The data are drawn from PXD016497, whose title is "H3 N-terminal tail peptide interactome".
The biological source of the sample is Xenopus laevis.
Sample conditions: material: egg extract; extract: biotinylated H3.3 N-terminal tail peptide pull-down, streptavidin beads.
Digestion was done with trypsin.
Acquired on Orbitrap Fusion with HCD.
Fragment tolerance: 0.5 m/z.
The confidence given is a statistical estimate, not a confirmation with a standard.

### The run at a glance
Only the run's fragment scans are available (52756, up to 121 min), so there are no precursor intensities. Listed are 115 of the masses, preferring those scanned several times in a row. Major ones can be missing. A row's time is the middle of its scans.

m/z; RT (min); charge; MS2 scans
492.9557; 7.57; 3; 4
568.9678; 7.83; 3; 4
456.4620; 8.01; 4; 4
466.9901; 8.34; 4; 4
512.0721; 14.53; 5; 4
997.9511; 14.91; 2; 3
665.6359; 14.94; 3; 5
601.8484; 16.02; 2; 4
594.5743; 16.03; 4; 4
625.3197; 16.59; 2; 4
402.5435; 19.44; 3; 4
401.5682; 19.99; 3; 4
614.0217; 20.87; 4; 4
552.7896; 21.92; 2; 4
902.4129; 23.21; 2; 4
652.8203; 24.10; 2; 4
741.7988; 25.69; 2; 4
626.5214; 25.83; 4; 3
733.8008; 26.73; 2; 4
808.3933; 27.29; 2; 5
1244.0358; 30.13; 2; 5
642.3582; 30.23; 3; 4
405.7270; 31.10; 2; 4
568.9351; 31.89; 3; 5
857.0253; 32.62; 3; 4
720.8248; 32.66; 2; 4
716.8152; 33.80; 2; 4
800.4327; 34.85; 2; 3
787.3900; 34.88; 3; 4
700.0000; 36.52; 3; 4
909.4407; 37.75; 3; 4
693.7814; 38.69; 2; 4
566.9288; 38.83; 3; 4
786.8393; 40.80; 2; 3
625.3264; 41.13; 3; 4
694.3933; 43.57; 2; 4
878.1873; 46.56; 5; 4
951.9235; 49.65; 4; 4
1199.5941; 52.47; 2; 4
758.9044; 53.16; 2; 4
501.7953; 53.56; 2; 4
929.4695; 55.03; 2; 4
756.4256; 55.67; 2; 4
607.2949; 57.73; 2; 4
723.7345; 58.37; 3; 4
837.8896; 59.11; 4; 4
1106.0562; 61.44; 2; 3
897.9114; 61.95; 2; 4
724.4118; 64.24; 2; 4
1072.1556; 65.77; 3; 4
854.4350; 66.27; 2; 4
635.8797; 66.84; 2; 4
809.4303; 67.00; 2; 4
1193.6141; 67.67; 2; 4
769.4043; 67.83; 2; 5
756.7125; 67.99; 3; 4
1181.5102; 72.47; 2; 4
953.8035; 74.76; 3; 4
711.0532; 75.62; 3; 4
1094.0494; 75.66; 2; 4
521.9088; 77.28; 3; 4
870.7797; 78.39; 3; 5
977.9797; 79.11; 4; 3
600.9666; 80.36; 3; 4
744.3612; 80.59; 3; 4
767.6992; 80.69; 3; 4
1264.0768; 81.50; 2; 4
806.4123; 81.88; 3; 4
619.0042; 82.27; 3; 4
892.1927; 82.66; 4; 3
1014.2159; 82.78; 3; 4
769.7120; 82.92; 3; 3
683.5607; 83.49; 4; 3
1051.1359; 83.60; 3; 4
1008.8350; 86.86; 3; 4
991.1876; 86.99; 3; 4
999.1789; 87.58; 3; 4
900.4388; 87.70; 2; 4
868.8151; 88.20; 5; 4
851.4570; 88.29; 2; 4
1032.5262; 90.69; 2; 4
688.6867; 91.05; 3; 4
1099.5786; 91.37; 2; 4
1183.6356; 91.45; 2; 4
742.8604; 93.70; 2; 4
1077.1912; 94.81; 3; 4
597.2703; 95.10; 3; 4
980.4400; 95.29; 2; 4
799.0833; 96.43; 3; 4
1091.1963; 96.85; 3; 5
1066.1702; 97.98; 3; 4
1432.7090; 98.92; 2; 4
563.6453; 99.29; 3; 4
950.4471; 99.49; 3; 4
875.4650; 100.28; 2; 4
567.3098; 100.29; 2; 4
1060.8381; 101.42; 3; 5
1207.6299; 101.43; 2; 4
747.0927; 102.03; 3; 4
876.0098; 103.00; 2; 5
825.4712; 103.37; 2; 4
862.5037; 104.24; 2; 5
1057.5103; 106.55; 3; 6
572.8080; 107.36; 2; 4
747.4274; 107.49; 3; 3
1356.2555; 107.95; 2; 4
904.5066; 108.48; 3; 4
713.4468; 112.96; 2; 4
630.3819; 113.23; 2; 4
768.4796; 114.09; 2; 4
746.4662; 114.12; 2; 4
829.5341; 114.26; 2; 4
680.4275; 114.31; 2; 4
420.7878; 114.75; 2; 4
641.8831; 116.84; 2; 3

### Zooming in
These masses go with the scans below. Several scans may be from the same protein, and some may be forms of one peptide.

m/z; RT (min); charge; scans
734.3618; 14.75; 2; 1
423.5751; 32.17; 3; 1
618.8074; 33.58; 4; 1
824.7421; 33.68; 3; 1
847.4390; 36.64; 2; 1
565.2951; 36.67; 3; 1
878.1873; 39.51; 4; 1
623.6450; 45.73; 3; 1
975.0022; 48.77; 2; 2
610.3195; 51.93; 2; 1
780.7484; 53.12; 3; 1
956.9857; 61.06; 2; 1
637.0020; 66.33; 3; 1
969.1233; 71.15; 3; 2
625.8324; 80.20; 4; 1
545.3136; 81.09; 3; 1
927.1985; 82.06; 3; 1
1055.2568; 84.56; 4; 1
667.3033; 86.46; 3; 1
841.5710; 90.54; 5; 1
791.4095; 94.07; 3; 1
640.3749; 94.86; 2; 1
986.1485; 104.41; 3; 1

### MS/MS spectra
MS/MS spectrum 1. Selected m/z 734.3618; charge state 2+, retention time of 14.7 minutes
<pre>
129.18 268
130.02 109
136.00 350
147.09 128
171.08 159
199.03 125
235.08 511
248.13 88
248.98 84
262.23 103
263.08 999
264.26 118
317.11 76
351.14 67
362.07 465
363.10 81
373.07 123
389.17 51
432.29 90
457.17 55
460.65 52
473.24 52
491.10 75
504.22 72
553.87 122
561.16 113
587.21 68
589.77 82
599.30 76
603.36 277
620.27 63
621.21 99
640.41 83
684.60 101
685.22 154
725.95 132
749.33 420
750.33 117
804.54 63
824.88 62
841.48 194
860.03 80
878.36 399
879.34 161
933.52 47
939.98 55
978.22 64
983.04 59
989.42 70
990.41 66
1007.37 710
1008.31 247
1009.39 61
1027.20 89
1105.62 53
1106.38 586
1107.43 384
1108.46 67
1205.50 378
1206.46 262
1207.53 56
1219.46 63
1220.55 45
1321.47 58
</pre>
Call: VYVVEEGMEREK [0.99]
Protein: Gelsolin (gsn.S, A0A8J0TN99)
What each peak is: y1 +K = 147.09, y3 +RE = 432.29, y4 +E = 561.16, y6 +GM = 749.33, y7 +E = 878.36, y8 +E = 1007.37, y8^2 = 504.22, y9 +V = 1106.38, y9^2 = 553.87, y10 +V = 1205.50, y10^2 = 603.36, y11^2 +Y = 685.22, b2 +VY = 263.08, b3 +V = 362.07, b11 = 1321.47, y8-H2O = 989.42, a2 = 235.08, immonium Y = 136.00, b3 isotope = 363.10, y6 isotope = 750.33, y7 isotope = 879.34, y8 isotope = 1008.31, y9 isotope = 1107.43, y10 isotope = 1206.46

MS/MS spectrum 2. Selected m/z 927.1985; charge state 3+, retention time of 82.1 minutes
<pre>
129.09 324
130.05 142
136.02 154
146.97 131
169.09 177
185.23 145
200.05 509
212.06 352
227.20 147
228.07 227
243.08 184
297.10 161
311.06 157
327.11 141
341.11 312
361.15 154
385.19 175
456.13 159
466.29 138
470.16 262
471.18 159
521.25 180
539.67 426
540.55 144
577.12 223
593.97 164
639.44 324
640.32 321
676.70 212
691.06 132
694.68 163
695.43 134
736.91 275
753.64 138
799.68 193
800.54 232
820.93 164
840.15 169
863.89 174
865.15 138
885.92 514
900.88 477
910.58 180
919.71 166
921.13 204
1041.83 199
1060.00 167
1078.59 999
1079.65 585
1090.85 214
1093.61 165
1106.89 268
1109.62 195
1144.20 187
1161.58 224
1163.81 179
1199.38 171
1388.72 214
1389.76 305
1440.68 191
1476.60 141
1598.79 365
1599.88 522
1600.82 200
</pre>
Call: NLLEVQGPETVPLPNVPAASLPAKPVK isolated at M+1 [0.85]
Protein: Charged multivesicular body protein 4b (chmp4b, Q5XGW6)
What each peak is: y1 +K = 146.97, y6 = 639.44, y9 +ASL = 910.58, y11 +PA = 1078.59, y11^2 = 539.67, y14 +PNV = 1388.72, y16 +PL = 1598.79, y21^2 = 1041.83, b2 +NL = 228.07, b3 +L = 341.11, b4 +E = 470.16, y1-H2O = 129.09, a2 = 200.05, y14^2 or y21^3 = 694.68, p-H2O^3 = 921.13, y11 isotope = 1079.65

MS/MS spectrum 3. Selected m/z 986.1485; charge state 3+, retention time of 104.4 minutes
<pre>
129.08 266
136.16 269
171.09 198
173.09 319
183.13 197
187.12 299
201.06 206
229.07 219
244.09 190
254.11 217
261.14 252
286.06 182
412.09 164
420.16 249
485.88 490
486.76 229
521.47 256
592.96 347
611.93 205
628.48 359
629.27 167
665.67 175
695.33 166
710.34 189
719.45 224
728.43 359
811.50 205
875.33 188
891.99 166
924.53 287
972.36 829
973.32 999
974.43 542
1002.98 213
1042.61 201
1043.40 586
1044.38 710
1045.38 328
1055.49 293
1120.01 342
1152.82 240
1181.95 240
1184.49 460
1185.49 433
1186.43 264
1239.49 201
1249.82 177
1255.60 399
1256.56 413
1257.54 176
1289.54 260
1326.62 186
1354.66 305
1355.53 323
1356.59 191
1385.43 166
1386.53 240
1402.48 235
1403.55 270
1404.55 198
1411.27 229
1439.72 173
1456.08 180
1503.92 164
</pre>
Call: DVPLRTELMEAVTVNNMAPYYEGLCK [0.99]
Protein: 26S proteasome non-ATPase regulatory subunit 6 (psmd6.L, Q7ZYE1)
What each peak is: y4 = 420.16, y7 +YYE = 875.33, y8 +P = 972.36, y9 +A = 1043.40, y12 +NNM = 1402.48, b7 = 811.50, b8 +L = 924.53, b9 +M = 1055.49, b10 +E = 1184.49, b10^2 = 592.96, b11 +A = 1255.60, b11^2 = 628.48, b12 +V = 1354.66, b13^2 +T = 728.43, b16^2 +VNN = 891.99, y1-H2O = 129.08, y6-NH3 = 695.33, b13-H2O^2 = 719.45, a2 = 187.12, a12 = 1326.62, immonium Y = 136.16, b10 isotope = 1185.49, b12 isotope = 1355.53

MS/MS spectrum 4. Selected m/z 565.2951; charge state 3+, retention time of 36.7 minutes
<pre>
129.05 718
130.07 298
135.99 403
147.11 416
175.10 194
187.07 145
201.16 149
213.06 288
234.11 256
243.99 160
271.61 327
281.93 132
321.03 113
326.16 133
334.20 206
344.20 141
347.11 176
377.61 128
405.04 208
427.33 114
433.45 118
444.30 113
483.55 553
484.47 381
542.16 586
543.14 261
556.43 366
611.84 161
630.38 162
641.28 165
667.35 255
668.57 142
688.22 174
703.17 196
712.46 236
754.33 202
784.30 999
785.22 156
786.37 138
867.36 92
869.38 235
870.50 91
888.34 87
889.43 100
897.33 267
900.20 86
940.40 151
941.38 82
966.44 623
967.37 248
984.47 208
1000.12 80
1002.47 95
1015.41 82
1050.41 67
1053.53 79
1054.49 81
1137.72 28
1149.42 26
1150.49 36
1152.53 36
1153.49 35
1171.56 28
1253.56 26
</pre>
Call: KQGEEGVPDLVHVMR [0.99]
Protein: Protein phosphatase 1A (ppm1a.S, Q8AVG2)
What each peak is: y1 +R = 175.10, y3 +VM = 405.04, y4 +H = 542.16, y4^2 = 271.61, y5 +V = 641.28, y6 +L = 754.33, y6^2 = 377.61, y7 +D = 869.38, y8 +P = 966.44, y8^2 = 483.55, b2^2 +KQ = 129.05, b9 = 940.40, b10 +L = 1053.53, b11 +V = 1152.53, y4 isotope = 543.14, y7 isotope = 870.50, b9 isotope = 941.38, y8 isotope = 967.37

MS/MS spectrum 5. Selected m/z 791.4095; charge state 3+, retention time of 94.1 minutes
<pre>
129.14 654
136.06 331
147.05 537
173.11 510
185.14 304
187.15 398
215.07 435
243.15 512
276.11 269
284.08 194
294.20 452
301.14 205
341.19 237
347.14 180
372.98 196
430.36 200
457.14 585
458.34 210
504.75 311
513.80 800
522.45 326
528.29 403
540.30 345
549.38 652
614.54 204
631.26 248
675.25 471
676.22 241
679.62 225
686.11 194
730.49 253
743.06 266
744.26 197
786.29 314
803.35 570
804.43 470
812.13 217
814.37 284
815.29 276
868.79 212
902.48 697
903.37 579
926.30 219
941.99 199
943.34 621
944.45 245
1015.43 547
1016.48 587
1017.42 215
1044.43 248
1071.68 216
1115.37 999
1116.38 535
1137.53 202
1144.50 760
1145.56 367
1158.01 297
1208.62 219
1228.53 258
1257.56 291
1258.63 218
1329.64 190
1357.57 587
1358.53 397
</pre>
Call: TIERQDAETALELVQFAYFK [0.99]
Protein: Maternal DNA replication licensing factor mcm3 (mmcm3, P49739)
What each peak is: y1 +K = 147.05, y2 +F = 294.20, y3 +Y = 457.14, y4 +A = 528.29, y5 +F = 675.25, y6 +Q = 803.35, y7 +V = 902.48, y8 +L = 1015.43, y9 +E = 1144.50, y10 +L = 1257.56, b2 +TI = 215.07, b7 = 814.37, b8 +E = 943.34, b9 +T = 1044.43, b10 +A = 1115.37, b11 +L = 1228.53, b11^2 = 614.54, b12 +E = 1357.57, b12^2 = 679.62, y2-H2O = 276.11, b8-NH3 = 926.30, b10-H2O^2 = 549.38, a2 = 187.15, immonium Y = 136.06, y3 isotope = 458.34, y5 isotope = 676.22, b8 isotope = 944.45, b10 isotope = 1116.38, y9 isotope = 1145.56, y10 isotope = 1258.63, b12 isotope = 1358.53

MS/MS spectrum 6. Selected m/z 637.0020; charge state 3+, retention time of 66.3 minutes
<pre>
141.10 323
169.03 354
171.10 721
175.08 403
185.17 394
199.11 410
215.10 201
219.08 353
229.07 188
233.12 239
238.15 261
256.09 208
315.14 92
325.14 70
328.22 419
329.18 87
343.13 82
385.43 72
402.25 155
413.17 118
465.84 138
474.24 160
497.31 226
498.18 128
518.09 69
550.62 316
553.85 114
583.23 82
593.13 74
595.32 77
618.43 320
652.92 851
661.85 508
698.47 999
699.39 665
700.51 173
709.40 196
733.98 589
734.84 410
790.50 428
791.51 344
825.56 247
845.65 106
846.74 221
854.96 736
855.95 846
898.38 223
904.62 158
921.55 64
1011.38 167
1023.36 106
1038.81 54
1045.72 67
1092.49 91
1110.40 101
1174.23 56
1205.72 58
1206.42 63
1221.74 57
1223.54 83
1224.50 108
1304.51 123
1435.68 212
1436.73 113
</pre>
Call: VIDKDGIHDLESIPASSL [0.98]
Protein: Proteasome subunit beta (psmb2.L, Q6GQ40)
What each peak is: y2 +SL = 219.08, y5 +PAS = 474.24, b3 +VID = 328.22, b6^2 +KDG = 315.14, b9^2 +IHD = 497.31, b10^2 +L = 553.85, b11^2 +E = 618.43, b12^2 +S = 661.85, b13 +I = 1435.68, b12-H2O^2 = 652.92, b13-H2O^2 = 709.40, a2 = 185.17, b13 isotope = 1436.73

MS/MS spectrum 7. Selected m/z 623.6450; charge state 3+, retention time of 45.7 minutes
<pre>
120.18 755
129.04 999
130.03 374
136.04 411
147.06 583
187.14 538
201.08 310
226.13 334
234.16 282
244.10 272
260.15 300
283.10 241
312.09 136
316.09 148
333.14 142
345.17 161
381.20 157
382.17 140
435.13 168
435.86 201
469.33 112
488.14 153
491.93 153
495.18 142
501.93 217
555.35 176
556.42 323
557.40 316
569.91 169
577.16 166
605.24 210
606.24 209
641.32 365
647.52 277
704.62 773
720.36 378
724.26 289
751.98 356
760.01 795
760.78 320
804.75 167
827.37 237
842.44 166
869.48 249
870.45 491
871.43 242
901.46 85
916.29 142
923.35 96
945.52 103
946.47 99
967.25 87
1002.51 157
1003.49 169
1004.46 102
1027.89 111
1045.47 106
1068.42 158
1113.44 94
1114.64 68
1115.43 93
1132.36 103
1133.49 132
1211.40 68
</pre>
Call: EGFQNYQGPKPLEFSK [0.99]
Protein: protein PRRC2C isoform X1 (prrc2c.L, A0A8J0UXG1)
What each peak is: y1 +K = 147.06, y2 +S = 234.16, y3 +F = 381.20, y6 +PLE = 720.36, y8 +PK = 945.52, y9 +G = 1002.51, y9^2 = 501.93, y11^2 +YQ = 647.52, y12^2 +N = 704.62, y15^2 +GFQ = 870.45, b2 +EG = 187.14, y1-H2O = 129.04, y5-H2O = 605.24, b3-H2O or y8^3 = 316.09, immonium F = 120.18, immonium Y = 136.04

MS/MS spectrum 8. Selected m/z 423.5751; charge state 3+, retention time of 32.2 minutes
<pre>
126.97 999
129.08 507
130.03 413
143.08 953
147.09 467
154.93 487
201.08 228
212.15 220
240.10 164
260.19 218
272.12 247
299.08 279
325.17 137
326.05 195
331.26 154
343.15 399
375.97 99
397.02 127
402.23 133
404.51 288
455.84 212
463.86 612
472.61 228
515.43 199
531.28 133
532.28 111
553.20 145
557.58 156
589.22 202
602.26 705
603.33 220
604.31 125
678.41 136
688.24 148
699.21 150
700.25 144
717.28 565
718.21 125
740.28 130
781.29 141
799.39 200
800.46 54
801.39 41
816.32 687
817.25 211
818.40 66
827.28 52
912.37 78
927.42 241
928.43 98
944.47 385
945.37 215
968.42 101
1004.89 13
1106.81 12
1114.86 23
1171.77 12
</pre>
Call: GPGLQVWRVEK [0.99]
Protein: Gelsolin (gsn.S, A0A8J0TN99)
What each peak is: y1 +K = 147.09, y4 +RVE = 531.28, y5 +W = 717.28, y5^3 = 240.10, y6 +V = 816.32, y7 +Q = 944.47, y7^2 = 472.61, y9^2 +GL = 557.58, y10^3 +P = 404.51, b2 +GP = 154.93, b3 +G = 212.15, b4 +L = 325.17, y1-H2O = 129.08, y6-NH3 = 799.39, y7-NH3 = 927.42, y7-H2O^2 = 463.86, a2 = 126.97, y5 isotope = 718.21, y6-NH3 isotope = 800.46, y6 isotope = 817.25, y7-NH3 isotope = 928.43, y7 isotope = 945.37

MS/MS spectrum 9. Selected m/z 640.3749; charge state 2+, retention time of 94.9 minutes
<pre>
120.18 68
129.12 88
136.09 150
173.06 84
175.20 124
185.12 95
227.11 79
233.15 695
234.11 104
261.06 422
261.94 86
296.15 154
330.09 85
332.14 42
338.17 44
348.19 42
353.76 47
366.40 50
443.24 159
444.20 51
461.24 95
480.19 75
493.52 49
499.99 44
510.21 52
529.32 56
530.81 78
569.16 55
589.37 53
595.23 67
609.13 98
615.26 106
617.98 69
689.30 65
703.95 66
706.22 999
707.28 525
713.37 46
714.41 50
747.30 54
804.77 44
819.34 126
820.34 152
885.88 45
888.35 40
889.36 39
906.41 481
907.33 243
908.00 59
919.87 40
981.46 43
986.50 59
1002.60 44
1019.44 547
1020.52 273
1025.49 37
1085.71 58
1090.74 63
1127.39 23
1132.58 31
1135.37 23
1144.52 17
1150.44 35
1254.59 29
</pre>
Call: FILSLPSFTVR [0.99]
Protein: Proteasome subunit beta (psmb2.L, Q6GQ40)
What each peak is: y1 +R = 175.20, y5 = 609.13, y6 +P = 706.22, y6^2 = 353.76, y7 +L = 819.34, y8 +S = 906.41, y9 +L = 1019.44, y9^2 = 510.21, y10 +I = 1132.58, b2 +FI = 261.06, b4 +LS = 461.24, y5-H2O^2 = 296.15, y6-NH3 = 689.30, y9-NH3 = 1002.60, b4-H2O = 443.24, a2 = 233.15, b4-H2O isotope = 444.20, y6 isotope = 707.28, y8 isotope = 907.33, y9 isotope = 1020.52

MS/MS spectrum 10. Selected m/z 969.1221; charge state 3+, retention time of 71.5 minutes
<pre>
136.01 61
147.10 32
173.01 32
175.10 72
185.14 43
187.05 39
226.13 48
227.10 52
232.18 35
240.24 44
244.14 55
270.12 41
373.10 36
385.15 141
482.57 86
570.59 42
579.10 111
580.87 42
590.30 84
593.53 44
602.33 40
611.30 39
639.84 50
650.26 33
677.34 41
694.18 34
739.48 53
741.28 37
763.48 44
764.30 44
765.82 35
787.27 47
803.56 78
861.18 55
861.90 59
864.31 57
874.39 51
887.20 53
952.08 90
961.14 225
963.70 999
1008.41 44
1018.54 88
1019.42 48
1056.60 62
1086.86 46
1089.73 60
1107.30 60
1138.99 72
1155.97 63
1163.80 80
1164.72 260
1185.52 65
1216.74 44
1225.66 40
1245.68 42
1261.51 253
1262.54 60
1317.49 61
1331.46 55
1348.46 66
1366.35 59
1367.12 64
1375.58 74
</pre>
Call: RLDNELEDAEQNLGESEIRDAMMAR [0.99]
Protein: 26S proteasome non-ATPase regulatory subunit 6 (psmd6.L, Q7ZYE1)
What each peak is: y1 +R = 175.10, y5 = 579.10, y6 +D = 694.18, y8^2 +IR = 482.57, y10^2 +SE = 590.30, y15^2 = 861.18, y17^2 +AE = 961.14, y18^2 +D = 1018.54, y22^2 = 1261.51, b2 +RL = 270.12, b3 +D = 385.15, b6 +NEL = 741.28, b9 +EDA = 1056.60, b10 +E = 1185.52, y6-NH3 = 677.34, y17-H2O^2 = 952.08

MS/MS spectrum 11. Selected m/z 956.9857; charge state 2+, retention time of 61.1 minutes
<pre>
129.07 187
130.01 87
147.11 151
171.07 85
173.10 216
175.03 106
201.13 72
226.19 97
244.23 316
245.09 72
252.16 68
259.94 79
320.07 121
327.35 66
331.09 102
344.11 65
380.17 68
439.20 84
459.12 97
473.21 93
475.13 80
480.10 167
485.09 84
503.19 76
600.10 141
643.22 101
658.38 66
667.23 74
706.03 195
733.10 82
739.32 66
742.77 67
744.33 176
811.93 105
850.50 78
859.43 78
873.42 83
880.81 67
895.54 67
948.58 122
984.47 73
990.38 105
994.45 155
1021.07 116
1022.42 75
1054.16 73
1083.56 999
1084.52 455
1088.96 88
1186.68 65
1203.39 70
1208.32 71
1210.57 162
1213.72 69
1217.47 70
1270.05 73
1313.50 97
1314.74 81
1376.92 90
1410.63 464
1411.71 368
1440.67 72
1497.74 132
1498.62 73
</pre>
Call: TAAGDSPTEPLETAVQGIR [0.99]
Protein: MICOS complex subunit MIC60 (immt.L, A0A974DWF5)
What each peak is: y1 +R = 175.03, y4 +QGI = 473.21, y6 +AV = 643.22, y7 +T = 744.33, y8 +E = 873.42, y10 +PL = 1083.56, y12 +TE = 1313.50, y13 +P = 1410.63, y13^2 = 706.03, y14 +S = 1497.74, b2 +TA = 173.10, b3 +A = 244.23, b6 +GDS = 503.19, b7 +P = 600.10, b15 = 1440.67, b3-H2O = 226.19, b6-H2O = 485.09, b11-H2O = 1022.42, a6 = 475.13, y10 isotope = 1084.52, y13 isotope = 1411.71, y14 isotope = 1498.62

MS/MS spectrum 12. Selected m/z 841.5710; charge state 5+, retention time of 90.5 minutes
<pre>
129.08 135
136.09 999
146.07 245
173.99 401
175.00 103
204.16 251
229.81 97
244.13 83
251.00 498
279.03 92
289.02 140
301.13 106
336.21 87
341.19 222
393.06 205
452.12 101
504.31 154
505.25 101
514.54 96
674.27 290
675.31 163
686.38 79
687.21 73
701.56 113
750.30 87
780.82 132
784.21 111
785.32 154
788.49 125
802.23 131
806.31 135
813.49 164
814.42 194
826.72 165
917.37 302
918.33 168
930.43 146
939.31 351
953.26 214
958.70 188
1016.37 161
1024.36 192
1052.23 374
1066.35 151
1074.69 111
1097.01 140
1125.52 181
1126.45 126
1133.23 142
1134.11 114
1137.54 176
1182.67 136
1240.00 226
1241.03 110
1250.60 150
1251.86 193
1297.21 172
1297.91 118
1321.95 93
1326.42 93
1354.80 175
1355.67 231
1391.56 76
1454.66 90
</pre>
Call: (+42.01)-MDYGGGFEDHELREAQREYLDFLDDDQDQGLYHGK [0.90]
Protein: Maternal DNA replication licensing factor mcm3 (mmcm3, P49739)
What each peak is: y2 +GK = 204.16, y3 +H = 341.19, y4 +Y = 504.31, y6 +GL = 674.27, y7 +Q = 802.23, y8 +D = 917.37, y32^3 = 1251.86, b1 +(+42.01)-M = 173.99, b2 +D = 289.02, b3 +Y = 452.12, b16^2 = 939.31, y1-H2O = 129.08, y7-NH3 = 785.32, a1 = 146.07, immonium Y = 136.09, y6 isotope = 675.31, y8 isotope = 918.33

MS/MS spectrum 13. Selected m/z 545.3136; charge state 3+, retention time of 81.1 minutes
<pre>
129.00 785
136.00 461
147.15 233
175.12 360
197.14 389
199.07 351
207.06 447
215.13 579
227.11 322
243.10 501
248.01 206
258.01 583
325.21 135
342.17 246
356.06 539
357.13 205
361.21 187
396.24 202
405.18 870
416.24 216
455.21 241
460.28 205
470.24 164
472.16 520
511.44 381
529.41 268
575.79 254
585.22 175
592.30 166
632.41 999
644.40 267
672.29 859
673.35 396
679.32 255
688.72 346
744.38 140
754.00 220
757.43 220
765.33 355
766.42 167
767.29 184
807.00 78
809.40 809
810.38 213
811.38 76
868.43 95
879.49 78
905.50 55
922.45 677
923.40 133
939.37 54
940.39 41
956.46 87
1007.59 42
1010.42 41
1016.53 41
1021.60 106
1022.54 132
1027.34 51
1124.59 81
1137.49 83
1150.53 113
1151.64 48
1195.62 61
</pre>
Call: GAEILEVLHSLPTVR [0.99]
Protein: 26S proteasome non-ATPase regulatory subunit 6 (psmd6.L, Q7ZYE1)
What each peak is: y1 +R = 175.12, y4 +PTV = 472.16, y6 +SL = 672.29, y7 +H = 809.40, y7^2 = 405.18, y8 +L = 922.45, y9 +V = 1021.60, y9^2 = 511.44, y10 +E = 1150.53, y10^2 = 575.79, y11^2 +L = 632.41, y12^2 +I = 688.72, b2 +GA = 129.00, b3 +E = 258.01, y4-NH3 = 455.21, y7-H2O^2 = 396.24, y8-NH3 = 905.50, y13-H2O^2 = 744.38, y5 or a6 = 585.22, y6 isotope = 673.35, y7 isotope = 810.38, y8 isotope = 923.40, y10 isotope = 1151.64

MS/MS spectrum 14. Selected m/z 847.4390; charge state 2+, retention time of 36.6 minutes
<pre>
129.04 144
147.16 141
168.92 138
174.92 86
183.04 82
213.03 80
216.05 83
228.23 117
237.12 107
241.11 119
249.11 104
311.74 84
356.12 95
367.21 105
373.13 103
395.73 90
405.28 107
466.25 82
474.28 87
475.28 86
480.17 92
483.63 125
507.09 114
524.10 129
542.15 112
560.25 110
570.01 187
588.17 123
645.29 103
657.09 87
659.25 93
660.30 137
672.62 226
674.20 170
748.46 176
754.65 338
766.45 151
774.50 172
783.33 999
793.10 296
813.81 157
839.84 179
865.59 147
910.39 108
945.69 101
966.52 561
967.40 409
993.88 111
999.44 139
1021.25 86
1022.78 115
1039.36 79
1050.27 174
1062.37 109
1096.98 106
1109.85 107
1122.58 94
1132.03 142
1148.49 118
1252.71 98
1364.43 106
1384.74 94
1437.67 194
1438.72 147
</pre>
Same neutral mass as scan 4, at another charge and at about the same time. Shared peaks include that scan's y1, y3, y4, y6 and y8.
Call: KQGEEGVPDLVHVMR [0.99]
Protein: Protein phosphatase 1A (ppm1a.S, Q8AVG2)
What each peak is: y1 +R = 174.92, y3 +VM = 405.28, y4 +H = 542.15, y6 +LV = 754.65, y8 +PD = 966.52, y10 +GV = 1122.58, y13 +GEE = 1437.67, y14^2 +Q = 783.33, y8 isotope = 967.40, y13 isotope = 1438.72

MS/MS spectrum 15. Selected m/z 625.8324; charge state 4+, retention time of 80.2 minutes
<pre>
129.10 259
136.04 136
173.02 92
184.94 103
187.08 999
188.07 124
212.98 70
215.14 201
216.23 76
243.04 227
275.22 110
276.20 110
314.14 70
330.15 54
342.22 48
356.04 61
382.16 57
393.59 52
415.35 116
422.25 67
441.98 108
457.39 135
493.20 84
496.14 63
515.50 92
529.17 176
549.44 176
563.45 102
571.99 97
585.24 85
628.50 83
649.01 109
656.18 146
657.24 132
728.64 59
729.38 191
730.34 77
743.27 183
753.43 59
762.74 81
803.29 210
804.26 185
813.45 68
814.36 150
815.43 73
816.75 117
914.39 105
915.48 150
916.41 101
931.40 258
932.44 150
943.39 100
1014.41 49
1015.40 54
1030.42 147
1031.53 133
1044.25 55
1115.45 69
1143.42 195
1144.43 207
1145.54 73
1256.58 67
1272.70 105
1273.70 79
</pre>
Relative to scan 5, this peptide measures about 128.09 Da heavier. Recurring here: that scan's b2, b7, b8, b9 and b10. Shifted by that mass: scan 5's y1 to 275.22 (y2 here), y2 to 422.25 (y3 here), y3 to 585.24 (y4 here), y4 to 656.18 (y5 here), y5 to 803.29 (y6 here).
Call: TIERQDAETALELVQFAYFKK [0.99]
Protein: Maternal DNA replication licensing factor mcm3 (mmcm3, P49739)
What each peak is: y2 +KK = 275.22, y3 +F = 422.25, y4 +Y = 585.24, y5 +A = 656.18, y6 +F = 803.29, y7 +Q = 931.40, y8 +V = 1030.42, y10 +EL = 1272.70, y12^2 +AL = 729.38, y19^3 = 762.74, b2 +TI = 215.14, b6 = 743.27, b7 +A = 814.36, b8 +E = 943.39, b9 +T = 1044.25, b10 +A = 1115.45, b10-H2O^2 = 549.44, a2 = 187.08, y9 or y19^2 = 1143.42, immonium Y = 136.04, b7 isotope = 815.43, y7 isotope = 932.44, y10 isotope = 1273.70

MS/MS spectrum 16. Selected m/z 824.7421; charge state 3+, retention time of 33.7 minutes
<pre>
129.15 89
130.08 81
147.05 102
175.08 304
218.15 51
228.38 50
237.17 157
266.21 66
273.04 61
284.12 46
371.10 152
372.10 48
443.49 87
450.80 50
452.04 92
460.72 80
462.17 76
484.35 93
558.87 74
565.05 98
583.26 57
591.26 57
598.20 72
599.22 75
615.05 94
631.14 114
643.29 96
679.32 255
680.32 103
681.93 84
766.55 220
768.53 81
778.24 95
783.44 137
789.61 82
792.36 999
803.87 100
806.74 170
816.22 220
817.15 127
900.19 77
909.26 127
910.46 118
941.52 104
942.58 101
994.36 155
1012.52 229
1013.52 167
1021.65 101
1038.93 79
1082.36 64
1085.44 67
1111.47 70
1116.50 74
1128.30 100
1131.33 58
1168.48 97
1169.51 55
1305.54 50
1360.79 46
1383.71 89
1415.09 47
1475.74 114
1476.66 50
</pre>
Call: NWRDKEATDGMGVAYVPNHIAK [0.90]
Protein: Gelsolin (gsn.S, A0A8J0TN99)
What each peak is: y1 +K = 147.05, y2 +A = 218.15, y6 = 679.32, y8 +YV = 941.52, y9 +A = 1012.52, y10 +V = 1111.47, y11 +G = 1168.48, b7^2 = 450.80, b9 +TD = 1116.50, b9^2 = 558.87, b14^2 = 766.55, b17^3 +YVP = 631.14, b20^2 +NHI = 1128.30, y1-H2O = 129.15, b2-NH3 = 284.12, a2 = 273.04, y6 isotope = 680.32, y9 isotope = 1013.52, y11 isotope = 1169.51

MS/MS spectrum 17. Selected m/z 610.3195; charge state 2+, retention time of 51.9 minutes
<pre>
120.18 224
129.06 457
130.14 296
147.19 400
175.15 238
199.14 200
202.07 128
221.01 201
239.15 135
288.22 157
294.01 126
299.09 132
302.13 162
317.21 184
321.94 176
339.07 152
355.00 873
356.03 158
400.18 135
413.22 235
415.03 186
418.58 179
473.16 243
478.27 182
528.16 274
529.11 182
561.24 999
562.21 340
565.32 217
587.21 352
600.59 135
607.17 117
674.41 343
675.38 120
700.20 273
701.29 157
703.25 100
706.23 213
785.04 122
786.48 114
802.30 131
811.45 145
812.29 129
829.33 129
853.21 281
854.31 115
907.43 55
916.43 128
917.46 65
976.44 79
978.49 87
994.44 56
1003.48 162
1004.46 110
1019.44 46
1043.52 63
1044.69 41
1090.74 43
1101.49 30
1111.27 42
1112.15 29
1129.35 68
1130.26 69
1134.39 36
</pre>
Call: ESSNQLPFGLK [0.99]
Protein: Protein transport protein Sec31A (sec31b.L, A0A8J1L4K5)
What each peak is: y1 +K = 147.19, y3 +GL = 317.21, y5 +PF = 561.24, y6 +L = 674.41, y7 +Q = 802.30, y8 +N = 916.43, y9 +S = 1003.48, y10 +S = 1090.74, y1-H2O = 129.06, b2-H2O = 199.14, b4-H2O = 400.18, b5-H2O = 528.16, immonium F = 120.18, y5 isotope = 562.21, y6 isotope = 675.38, y8 isotope = 917.46, y9 isotope = 1004.46

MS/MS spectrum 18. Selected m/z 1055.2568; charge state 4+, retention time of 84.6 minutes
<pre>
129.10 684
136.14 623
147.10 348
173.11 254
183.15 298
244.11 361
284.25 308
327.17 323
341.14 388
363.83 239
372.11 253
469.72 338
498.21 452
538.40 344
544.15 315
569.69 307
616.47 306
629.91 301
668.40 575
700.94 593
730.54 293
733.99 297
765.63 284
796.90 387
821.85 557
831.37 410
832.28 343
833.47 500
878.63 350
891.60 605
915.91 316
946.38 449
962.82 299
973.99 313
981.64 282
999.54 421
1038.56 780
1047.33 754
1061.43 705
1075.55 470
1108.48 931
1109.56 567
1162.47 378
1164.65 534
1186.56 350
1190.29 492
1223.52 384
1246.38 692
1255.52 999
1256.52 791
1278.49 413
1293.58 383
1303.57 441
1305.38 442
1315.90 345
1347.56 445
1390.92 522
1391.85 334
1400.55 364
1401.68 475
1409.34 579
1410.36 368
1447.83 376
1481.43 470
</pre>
Call: KYSDLTSLEAFPSSSIYPTKDEENNPLETEYGLSTYK isolated at M+1 [0.90]
Protein: Maternal DNA replication licensing factor mcm3 (mmcm3, P49739)
What each peak is: y1 +K = 147.10, y4 +STY = 498.21, y6 +GL = 668.40, y7 +Y = 831.37, y9 +TE = 1061.43, y11 +LE = 1303.57, y12 +P = 1400.55, y12^2 = 700.94, y20^2 = 1164.65, y21^2 +Y = 1246.38, b11 = 1255.52, b25^2 = 1409.34, b10 or b20^2 = 1108.48, immonium Y = 136.14, b11 isotope = 1256.52

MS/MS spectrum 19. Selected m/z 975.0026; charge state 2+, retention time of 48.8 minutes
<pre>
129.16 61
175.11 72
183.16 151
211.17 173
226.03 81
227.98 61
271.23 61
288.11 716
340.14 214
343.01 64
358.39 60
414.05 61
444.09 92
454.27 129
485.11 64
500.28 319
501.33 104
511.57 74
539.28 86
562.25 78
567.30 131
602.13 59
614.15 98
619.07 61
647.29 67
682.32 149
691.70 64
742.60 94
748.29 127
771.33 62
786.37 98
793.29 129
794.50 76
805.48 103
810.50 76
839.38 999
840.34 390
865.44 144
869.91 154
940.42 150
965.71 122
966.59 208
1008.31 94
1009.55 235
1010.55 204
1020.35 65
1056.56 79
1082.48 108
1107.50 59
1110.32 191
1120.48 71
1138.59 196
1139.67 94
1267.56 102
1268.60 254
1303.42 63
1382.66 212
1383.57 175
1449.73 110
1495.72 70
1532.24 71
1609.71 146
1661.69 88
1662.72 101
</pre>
Call: PLENLDEEGLPKNPDLR [0.99]
Protein: a variant or close relative of 26S proteasome non-ATPase regulatory subunit 6 (psmd6.L, Q7ZYE1)
What each peak is: y1 +R = 175.11, y2 +L = 288.11, y4 +PD = 500.28, y7 +PKN = 839.38, y9 +GL = 1009.55, y10 +E = 1138.59, y11 +E = 1267.56, y12 +D = 1382.66, y12^2 = 691.70, y13 +L = 1495.72, y13^2 = 748.29, y14 +N = 1609.71, y14^2 = 805.48, y15^2 +E = 869.91, b2 +PL = 211.17, b3 +E = 340.14, b4 +N = 454.27, b5 +L = 567.30, b6 +D = 682.32, b8 +EE = 940.42, b13 = 1449.73, b15 +PD = 1661.69, y2-NH3 = 271.23, y10-H2O = 1120.48, b7-H2O = 793.29, a2 = 183.16, a5 = 539.28, a10 = 1082.48, y4 isotope = 501.33, y7 isotope = 840.34, y10 isotope = 1139.67, y12 isotope = 1383.57, b15 isotope = 1662.72

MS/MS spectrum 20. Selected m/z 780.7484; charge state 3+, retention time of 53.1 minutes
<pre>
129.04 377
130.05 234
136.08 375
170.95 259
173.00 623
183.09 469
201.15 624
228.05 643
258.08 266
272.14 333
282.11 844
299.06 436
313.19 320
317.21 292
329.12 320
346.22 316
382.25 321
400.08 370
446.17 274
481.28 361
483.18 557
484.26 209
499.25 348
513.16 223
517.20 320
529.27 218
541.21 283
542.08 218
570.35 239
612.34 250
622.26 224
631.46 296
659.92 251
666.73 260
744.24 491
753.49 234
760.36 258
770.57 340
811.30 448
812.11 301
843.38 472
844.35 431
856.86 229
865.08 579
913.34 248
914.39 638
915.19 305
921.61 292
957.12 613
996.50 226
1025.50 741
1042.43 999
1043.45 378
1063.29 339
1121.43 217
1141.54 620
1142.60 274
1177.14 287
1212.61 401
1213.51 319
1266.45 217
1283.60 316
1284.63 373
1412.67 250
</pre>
Call: VTVQAISTQEAAVQAVNFHAQK [0.99]
Protein: MICOS complex subunit MIC60 (immt.L, A0A974DWF5)
What each peak is: y3 +AQK = 346.22, y4 +H = 483.18, y6 +NF = 744.24, y7 +V = 843.38, y8 +A = 914.39, y9 +Q = 1042.43, y10 +V = 1141.54, y11 +A = 1212.61, y12 +A = 1283.60, y13 +E = 1412.67, y16^2 +STQ = 865.08, y17^2 +I = 921.61, y18^2 +A = 957.12, y21^2 +TVQ = 1121.43, b2 +VT = 201.15, b5 +VQA = 499.25, b6 +I = 612.34, b10^2 = 529.27, y1-H2O = 129.04, y2-NH3 = 258.08, b2-H2O = 183.09, b3-H2O = 282.11, a2 = 173.00, a3 = 272.14, y4 isotope = 484.26, y9 isotope = 1043.45, y10 isotope = 1142.60, y11 isotope = 1213.51

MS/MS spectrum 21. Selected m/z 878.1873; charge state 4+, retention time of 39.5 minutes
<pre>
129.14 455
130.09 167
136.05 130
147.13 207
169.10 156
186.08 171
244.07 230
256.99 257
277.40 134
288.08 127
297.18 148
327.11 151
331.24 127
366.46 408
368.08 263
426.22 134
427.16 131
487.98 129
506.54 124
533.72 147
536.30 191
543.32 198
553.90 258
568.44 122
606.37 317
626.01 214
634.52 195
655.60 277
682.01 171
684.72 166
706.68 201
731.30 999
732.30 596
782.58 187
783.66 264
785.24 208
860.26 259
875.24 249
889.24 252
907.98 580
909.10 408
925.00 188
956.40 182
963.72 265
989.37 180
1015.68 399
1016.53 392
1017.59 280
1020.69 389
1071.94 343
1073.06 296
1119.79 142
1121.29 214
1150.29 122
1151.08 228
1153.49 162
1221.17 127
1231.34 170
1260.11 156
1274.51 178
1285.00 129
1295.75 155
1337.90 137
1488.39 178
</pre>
Call: QQQWQQQQQGVLSQPTQSQASTSPVPPPQHR [0.90]
Protein: protein PRRC2C isoform X1 (prrc2c.L, A0A8J0UXG1)
What each peak is: y5 = 634.52, y6 +P = 731.30, y6^2 = 366.46, y17^2 = 907.98, y19^2 +SQ = 1015.68, y20^2 +L = 1071.94, y22^2 +GV = 1150.29, b2 +QQ = 256.99, b2^2 = 129.14, b3-NH3 = 368.08, y6 isotope = 732.30

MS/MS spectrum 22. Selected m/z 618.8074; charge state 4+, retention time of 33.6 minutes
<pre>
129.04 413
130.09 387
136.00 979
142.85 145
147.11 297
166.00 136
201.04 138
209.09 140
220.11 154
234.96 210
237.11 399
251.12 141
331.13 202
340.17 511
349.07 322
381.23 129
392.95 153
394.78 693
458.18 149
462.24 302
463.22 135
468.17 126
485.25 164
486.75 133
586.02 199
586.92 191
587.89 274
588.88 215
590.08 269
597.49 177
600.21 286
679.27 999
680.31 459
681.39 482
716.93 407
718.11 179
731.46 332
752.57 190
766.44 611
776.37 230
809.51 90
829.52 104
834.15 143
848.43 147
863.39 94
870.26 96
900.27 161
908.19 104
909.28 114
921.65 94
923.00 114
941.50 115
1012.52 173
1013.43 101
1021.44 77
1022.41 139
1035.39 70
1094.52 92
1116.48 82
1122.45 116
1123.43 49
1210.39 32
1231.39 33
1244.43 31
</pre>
The same neutral mass as scan 16, in a different charge state and at about the same time. Recurring here: scan 16's b9, b14^2, y1, y6, y8 and y9.
Call: NWRDKEATDGMGVAYVPNHIAK [0.99]
Protein: Gelsolin (gsn.S, A0A8J0TN99)
What each peak is: y1 +K = 147.11, y3 +IA = 331.13, y3^2 = 166.00, y4 +H = 468.17, y6 +PN = 679.27, y6^2 = 340.17, y8 +YV = 941.50, y9 +A = 1012.52, b7 = 900.27, b9 +TD = 1116.48, b12^2 +GMG = 681.39, b14^2 +VA = 766.44, b20^3 = 752.57, y1-H2O = 129.04, y2-NH3 = 201.04, y10-NH3 = 1094.52, immonium Y = 136.00, y6 isotope = 680.31, y9 isotope = 1013.43

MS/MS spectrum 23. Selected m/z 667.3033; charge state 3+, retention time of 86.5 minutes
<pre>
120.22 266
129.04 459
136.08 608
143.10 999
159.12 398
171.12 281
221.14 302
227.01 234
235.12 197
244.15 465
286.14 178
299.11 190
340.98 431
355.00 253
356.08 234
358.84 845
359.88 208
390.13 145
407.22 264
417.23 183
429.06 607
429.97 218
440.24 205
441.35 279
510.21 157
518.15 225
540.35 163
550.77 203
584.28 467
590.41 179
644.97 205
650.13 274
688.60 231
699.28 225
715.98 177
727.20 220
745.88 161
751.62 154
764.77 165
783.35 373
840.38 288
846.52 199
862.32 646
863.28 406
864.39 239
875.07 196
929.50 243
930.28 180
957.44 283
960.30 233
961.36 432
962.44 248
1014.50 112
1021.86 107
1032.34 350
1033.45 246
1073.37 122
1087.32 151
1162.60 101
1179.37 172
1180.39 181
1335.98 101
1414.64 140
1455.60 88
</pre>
Call: GLDDWSFFAVYDGHAGSR [0.99]
Protein: a variant or close relative of Protein phosphatase 1A (ppm1a.S, Q8AVG2)
What each peak is: y4 = 390.13, y6 +GH = 584.28, y7 +D = 699.28, y8 +Y = 862.32, y9 +V = 961.36, y10 +A = 1032.34, y11 +F = 1179.37, y11^2 = 590.41, b2 +GL = 171.12, b3 +D = 286.14, y5-NH3 = 510.21, b13-H2O = 1455.60, a2 = 143.10, immonium Y = 136.08, immonium W = 159.12, y8 isotope = 863.28, y9 isotope = 962.44, y10 isotope = 1033.45

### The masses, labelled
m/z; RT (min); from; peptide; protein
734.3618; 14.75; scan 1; VYVVEEGMEREK; gsn.S
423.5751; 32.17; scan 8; GPGLQVWRVEK; gsn.S
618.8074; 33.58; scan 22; NWRDKEATDGMGVAYVPNHIAK; gsn.S
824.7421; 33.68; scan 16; NWRDKEATDGMGVAYVPNHIAK; gsn.S
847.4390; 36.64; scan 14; KQGEEGVPDLVHVMR; ppm1a.S
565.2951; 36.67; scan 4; KQGEEGVPDLVHVMR; ppm1a.S
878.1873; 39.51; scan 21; QQQWQQQQQGVLSQPTQSQASTSPVPPPQHR; prrc2c.L
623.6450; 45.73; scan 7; EGFQNYQGPKPLEFSK; prrc2c.L
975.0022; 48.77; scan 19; PLENLDEEGLPKNPDLR; a variant or close relative of psmd6.L
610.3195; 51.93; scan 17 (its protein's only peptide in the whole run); ESSNQLPFGLK; sec31b.L (rests on one peptide)
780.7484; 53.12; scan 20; VTVQAISTQEAAVQAVNFHAQK; immt.L
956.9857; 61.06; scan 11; TAAGDSPTEPLETAVQGIR; immt.L
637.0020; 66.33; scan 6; VIDKDGIHDLESIPASSL; psmb2.L
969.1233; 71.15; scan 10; RLDNELEDAEQNLGESEIRDAMMAR; psmd6.L
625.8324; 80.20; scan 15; TIERQDAETALELVQFAYFKK; mmcm3
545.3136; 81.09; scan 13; GAEILEVLHSLPTVR; psmd6.L
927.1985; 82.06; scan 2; NLLEVQGPETVPLPNVPAASLPAKPVK isolated at M+1; chmp4b
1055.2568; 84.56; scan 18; KYSDLTSLEAFPSSSIYPTKDEENNPLETEYGLSTYK isolated at M+1; mmcm3
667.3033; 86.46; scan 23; GLDDWSFFAVYDGHAGSR; a variant or close relative of ppm1a.S
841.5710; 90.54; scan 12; (+42.01)-MDYGGGFEDHELREAQREYLDFLDDDQDQGLYHGK; mmcm3
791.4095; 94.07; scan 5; TIERQDAETALELVQFAYFK; mmcm3
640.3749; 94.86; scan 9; FILSLPSFTVR; psmb2.L
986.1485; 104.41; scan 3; DVPLRTELMEAVTVNNMAPYYEGLCK; psmd6.L

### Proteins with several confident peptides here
- Scans 1, 8, 16 and 22: 3 peptides of Gelsolin (gsn.S, A0A8J0TN99). These scans cover residues 30-40, 223-234 and 360-381 of its 751 residues.
- Scans 3, 10, 13 and 19: 4 peptides of 26S proteasome non-ATPase regulatory subunit 6 (psmd6.L, Q7ZYE1) or of its close relatives.
- Scans 4, 14 and 23: 2 peptides of Protein phosphatase 1A (ppm1a.S, Q8AVG2) or of its close relatives.
- Scans 5, 12, 15 and 18: 4 peptides of Maternal DNA replication licensing factor mcm3 (mmcm3, P49739). These scans cover residues 1-35, 158-194 and 636-656 of its 807 residues.
- Scans 6 and 9: 2 peptides of Proteasome subunit beta (psmb2.L, Q6GQ40). These scans cover residues 171-199 of its 199 residues.
- Scans 7 and 21: 2 peptides of protein PRRC2C isoform X1 (prrc2c.L, A0A8J0UXG1). These scans cover residues 710-740 and 992-1007 of its 2773 residues.
- Scans 11 and 20: 2 peptides of MICOS complex subunit MIC60 (immt.L, A0A974DWF5). These scans cover residues 244-265 and 592-610 of its 766 residues.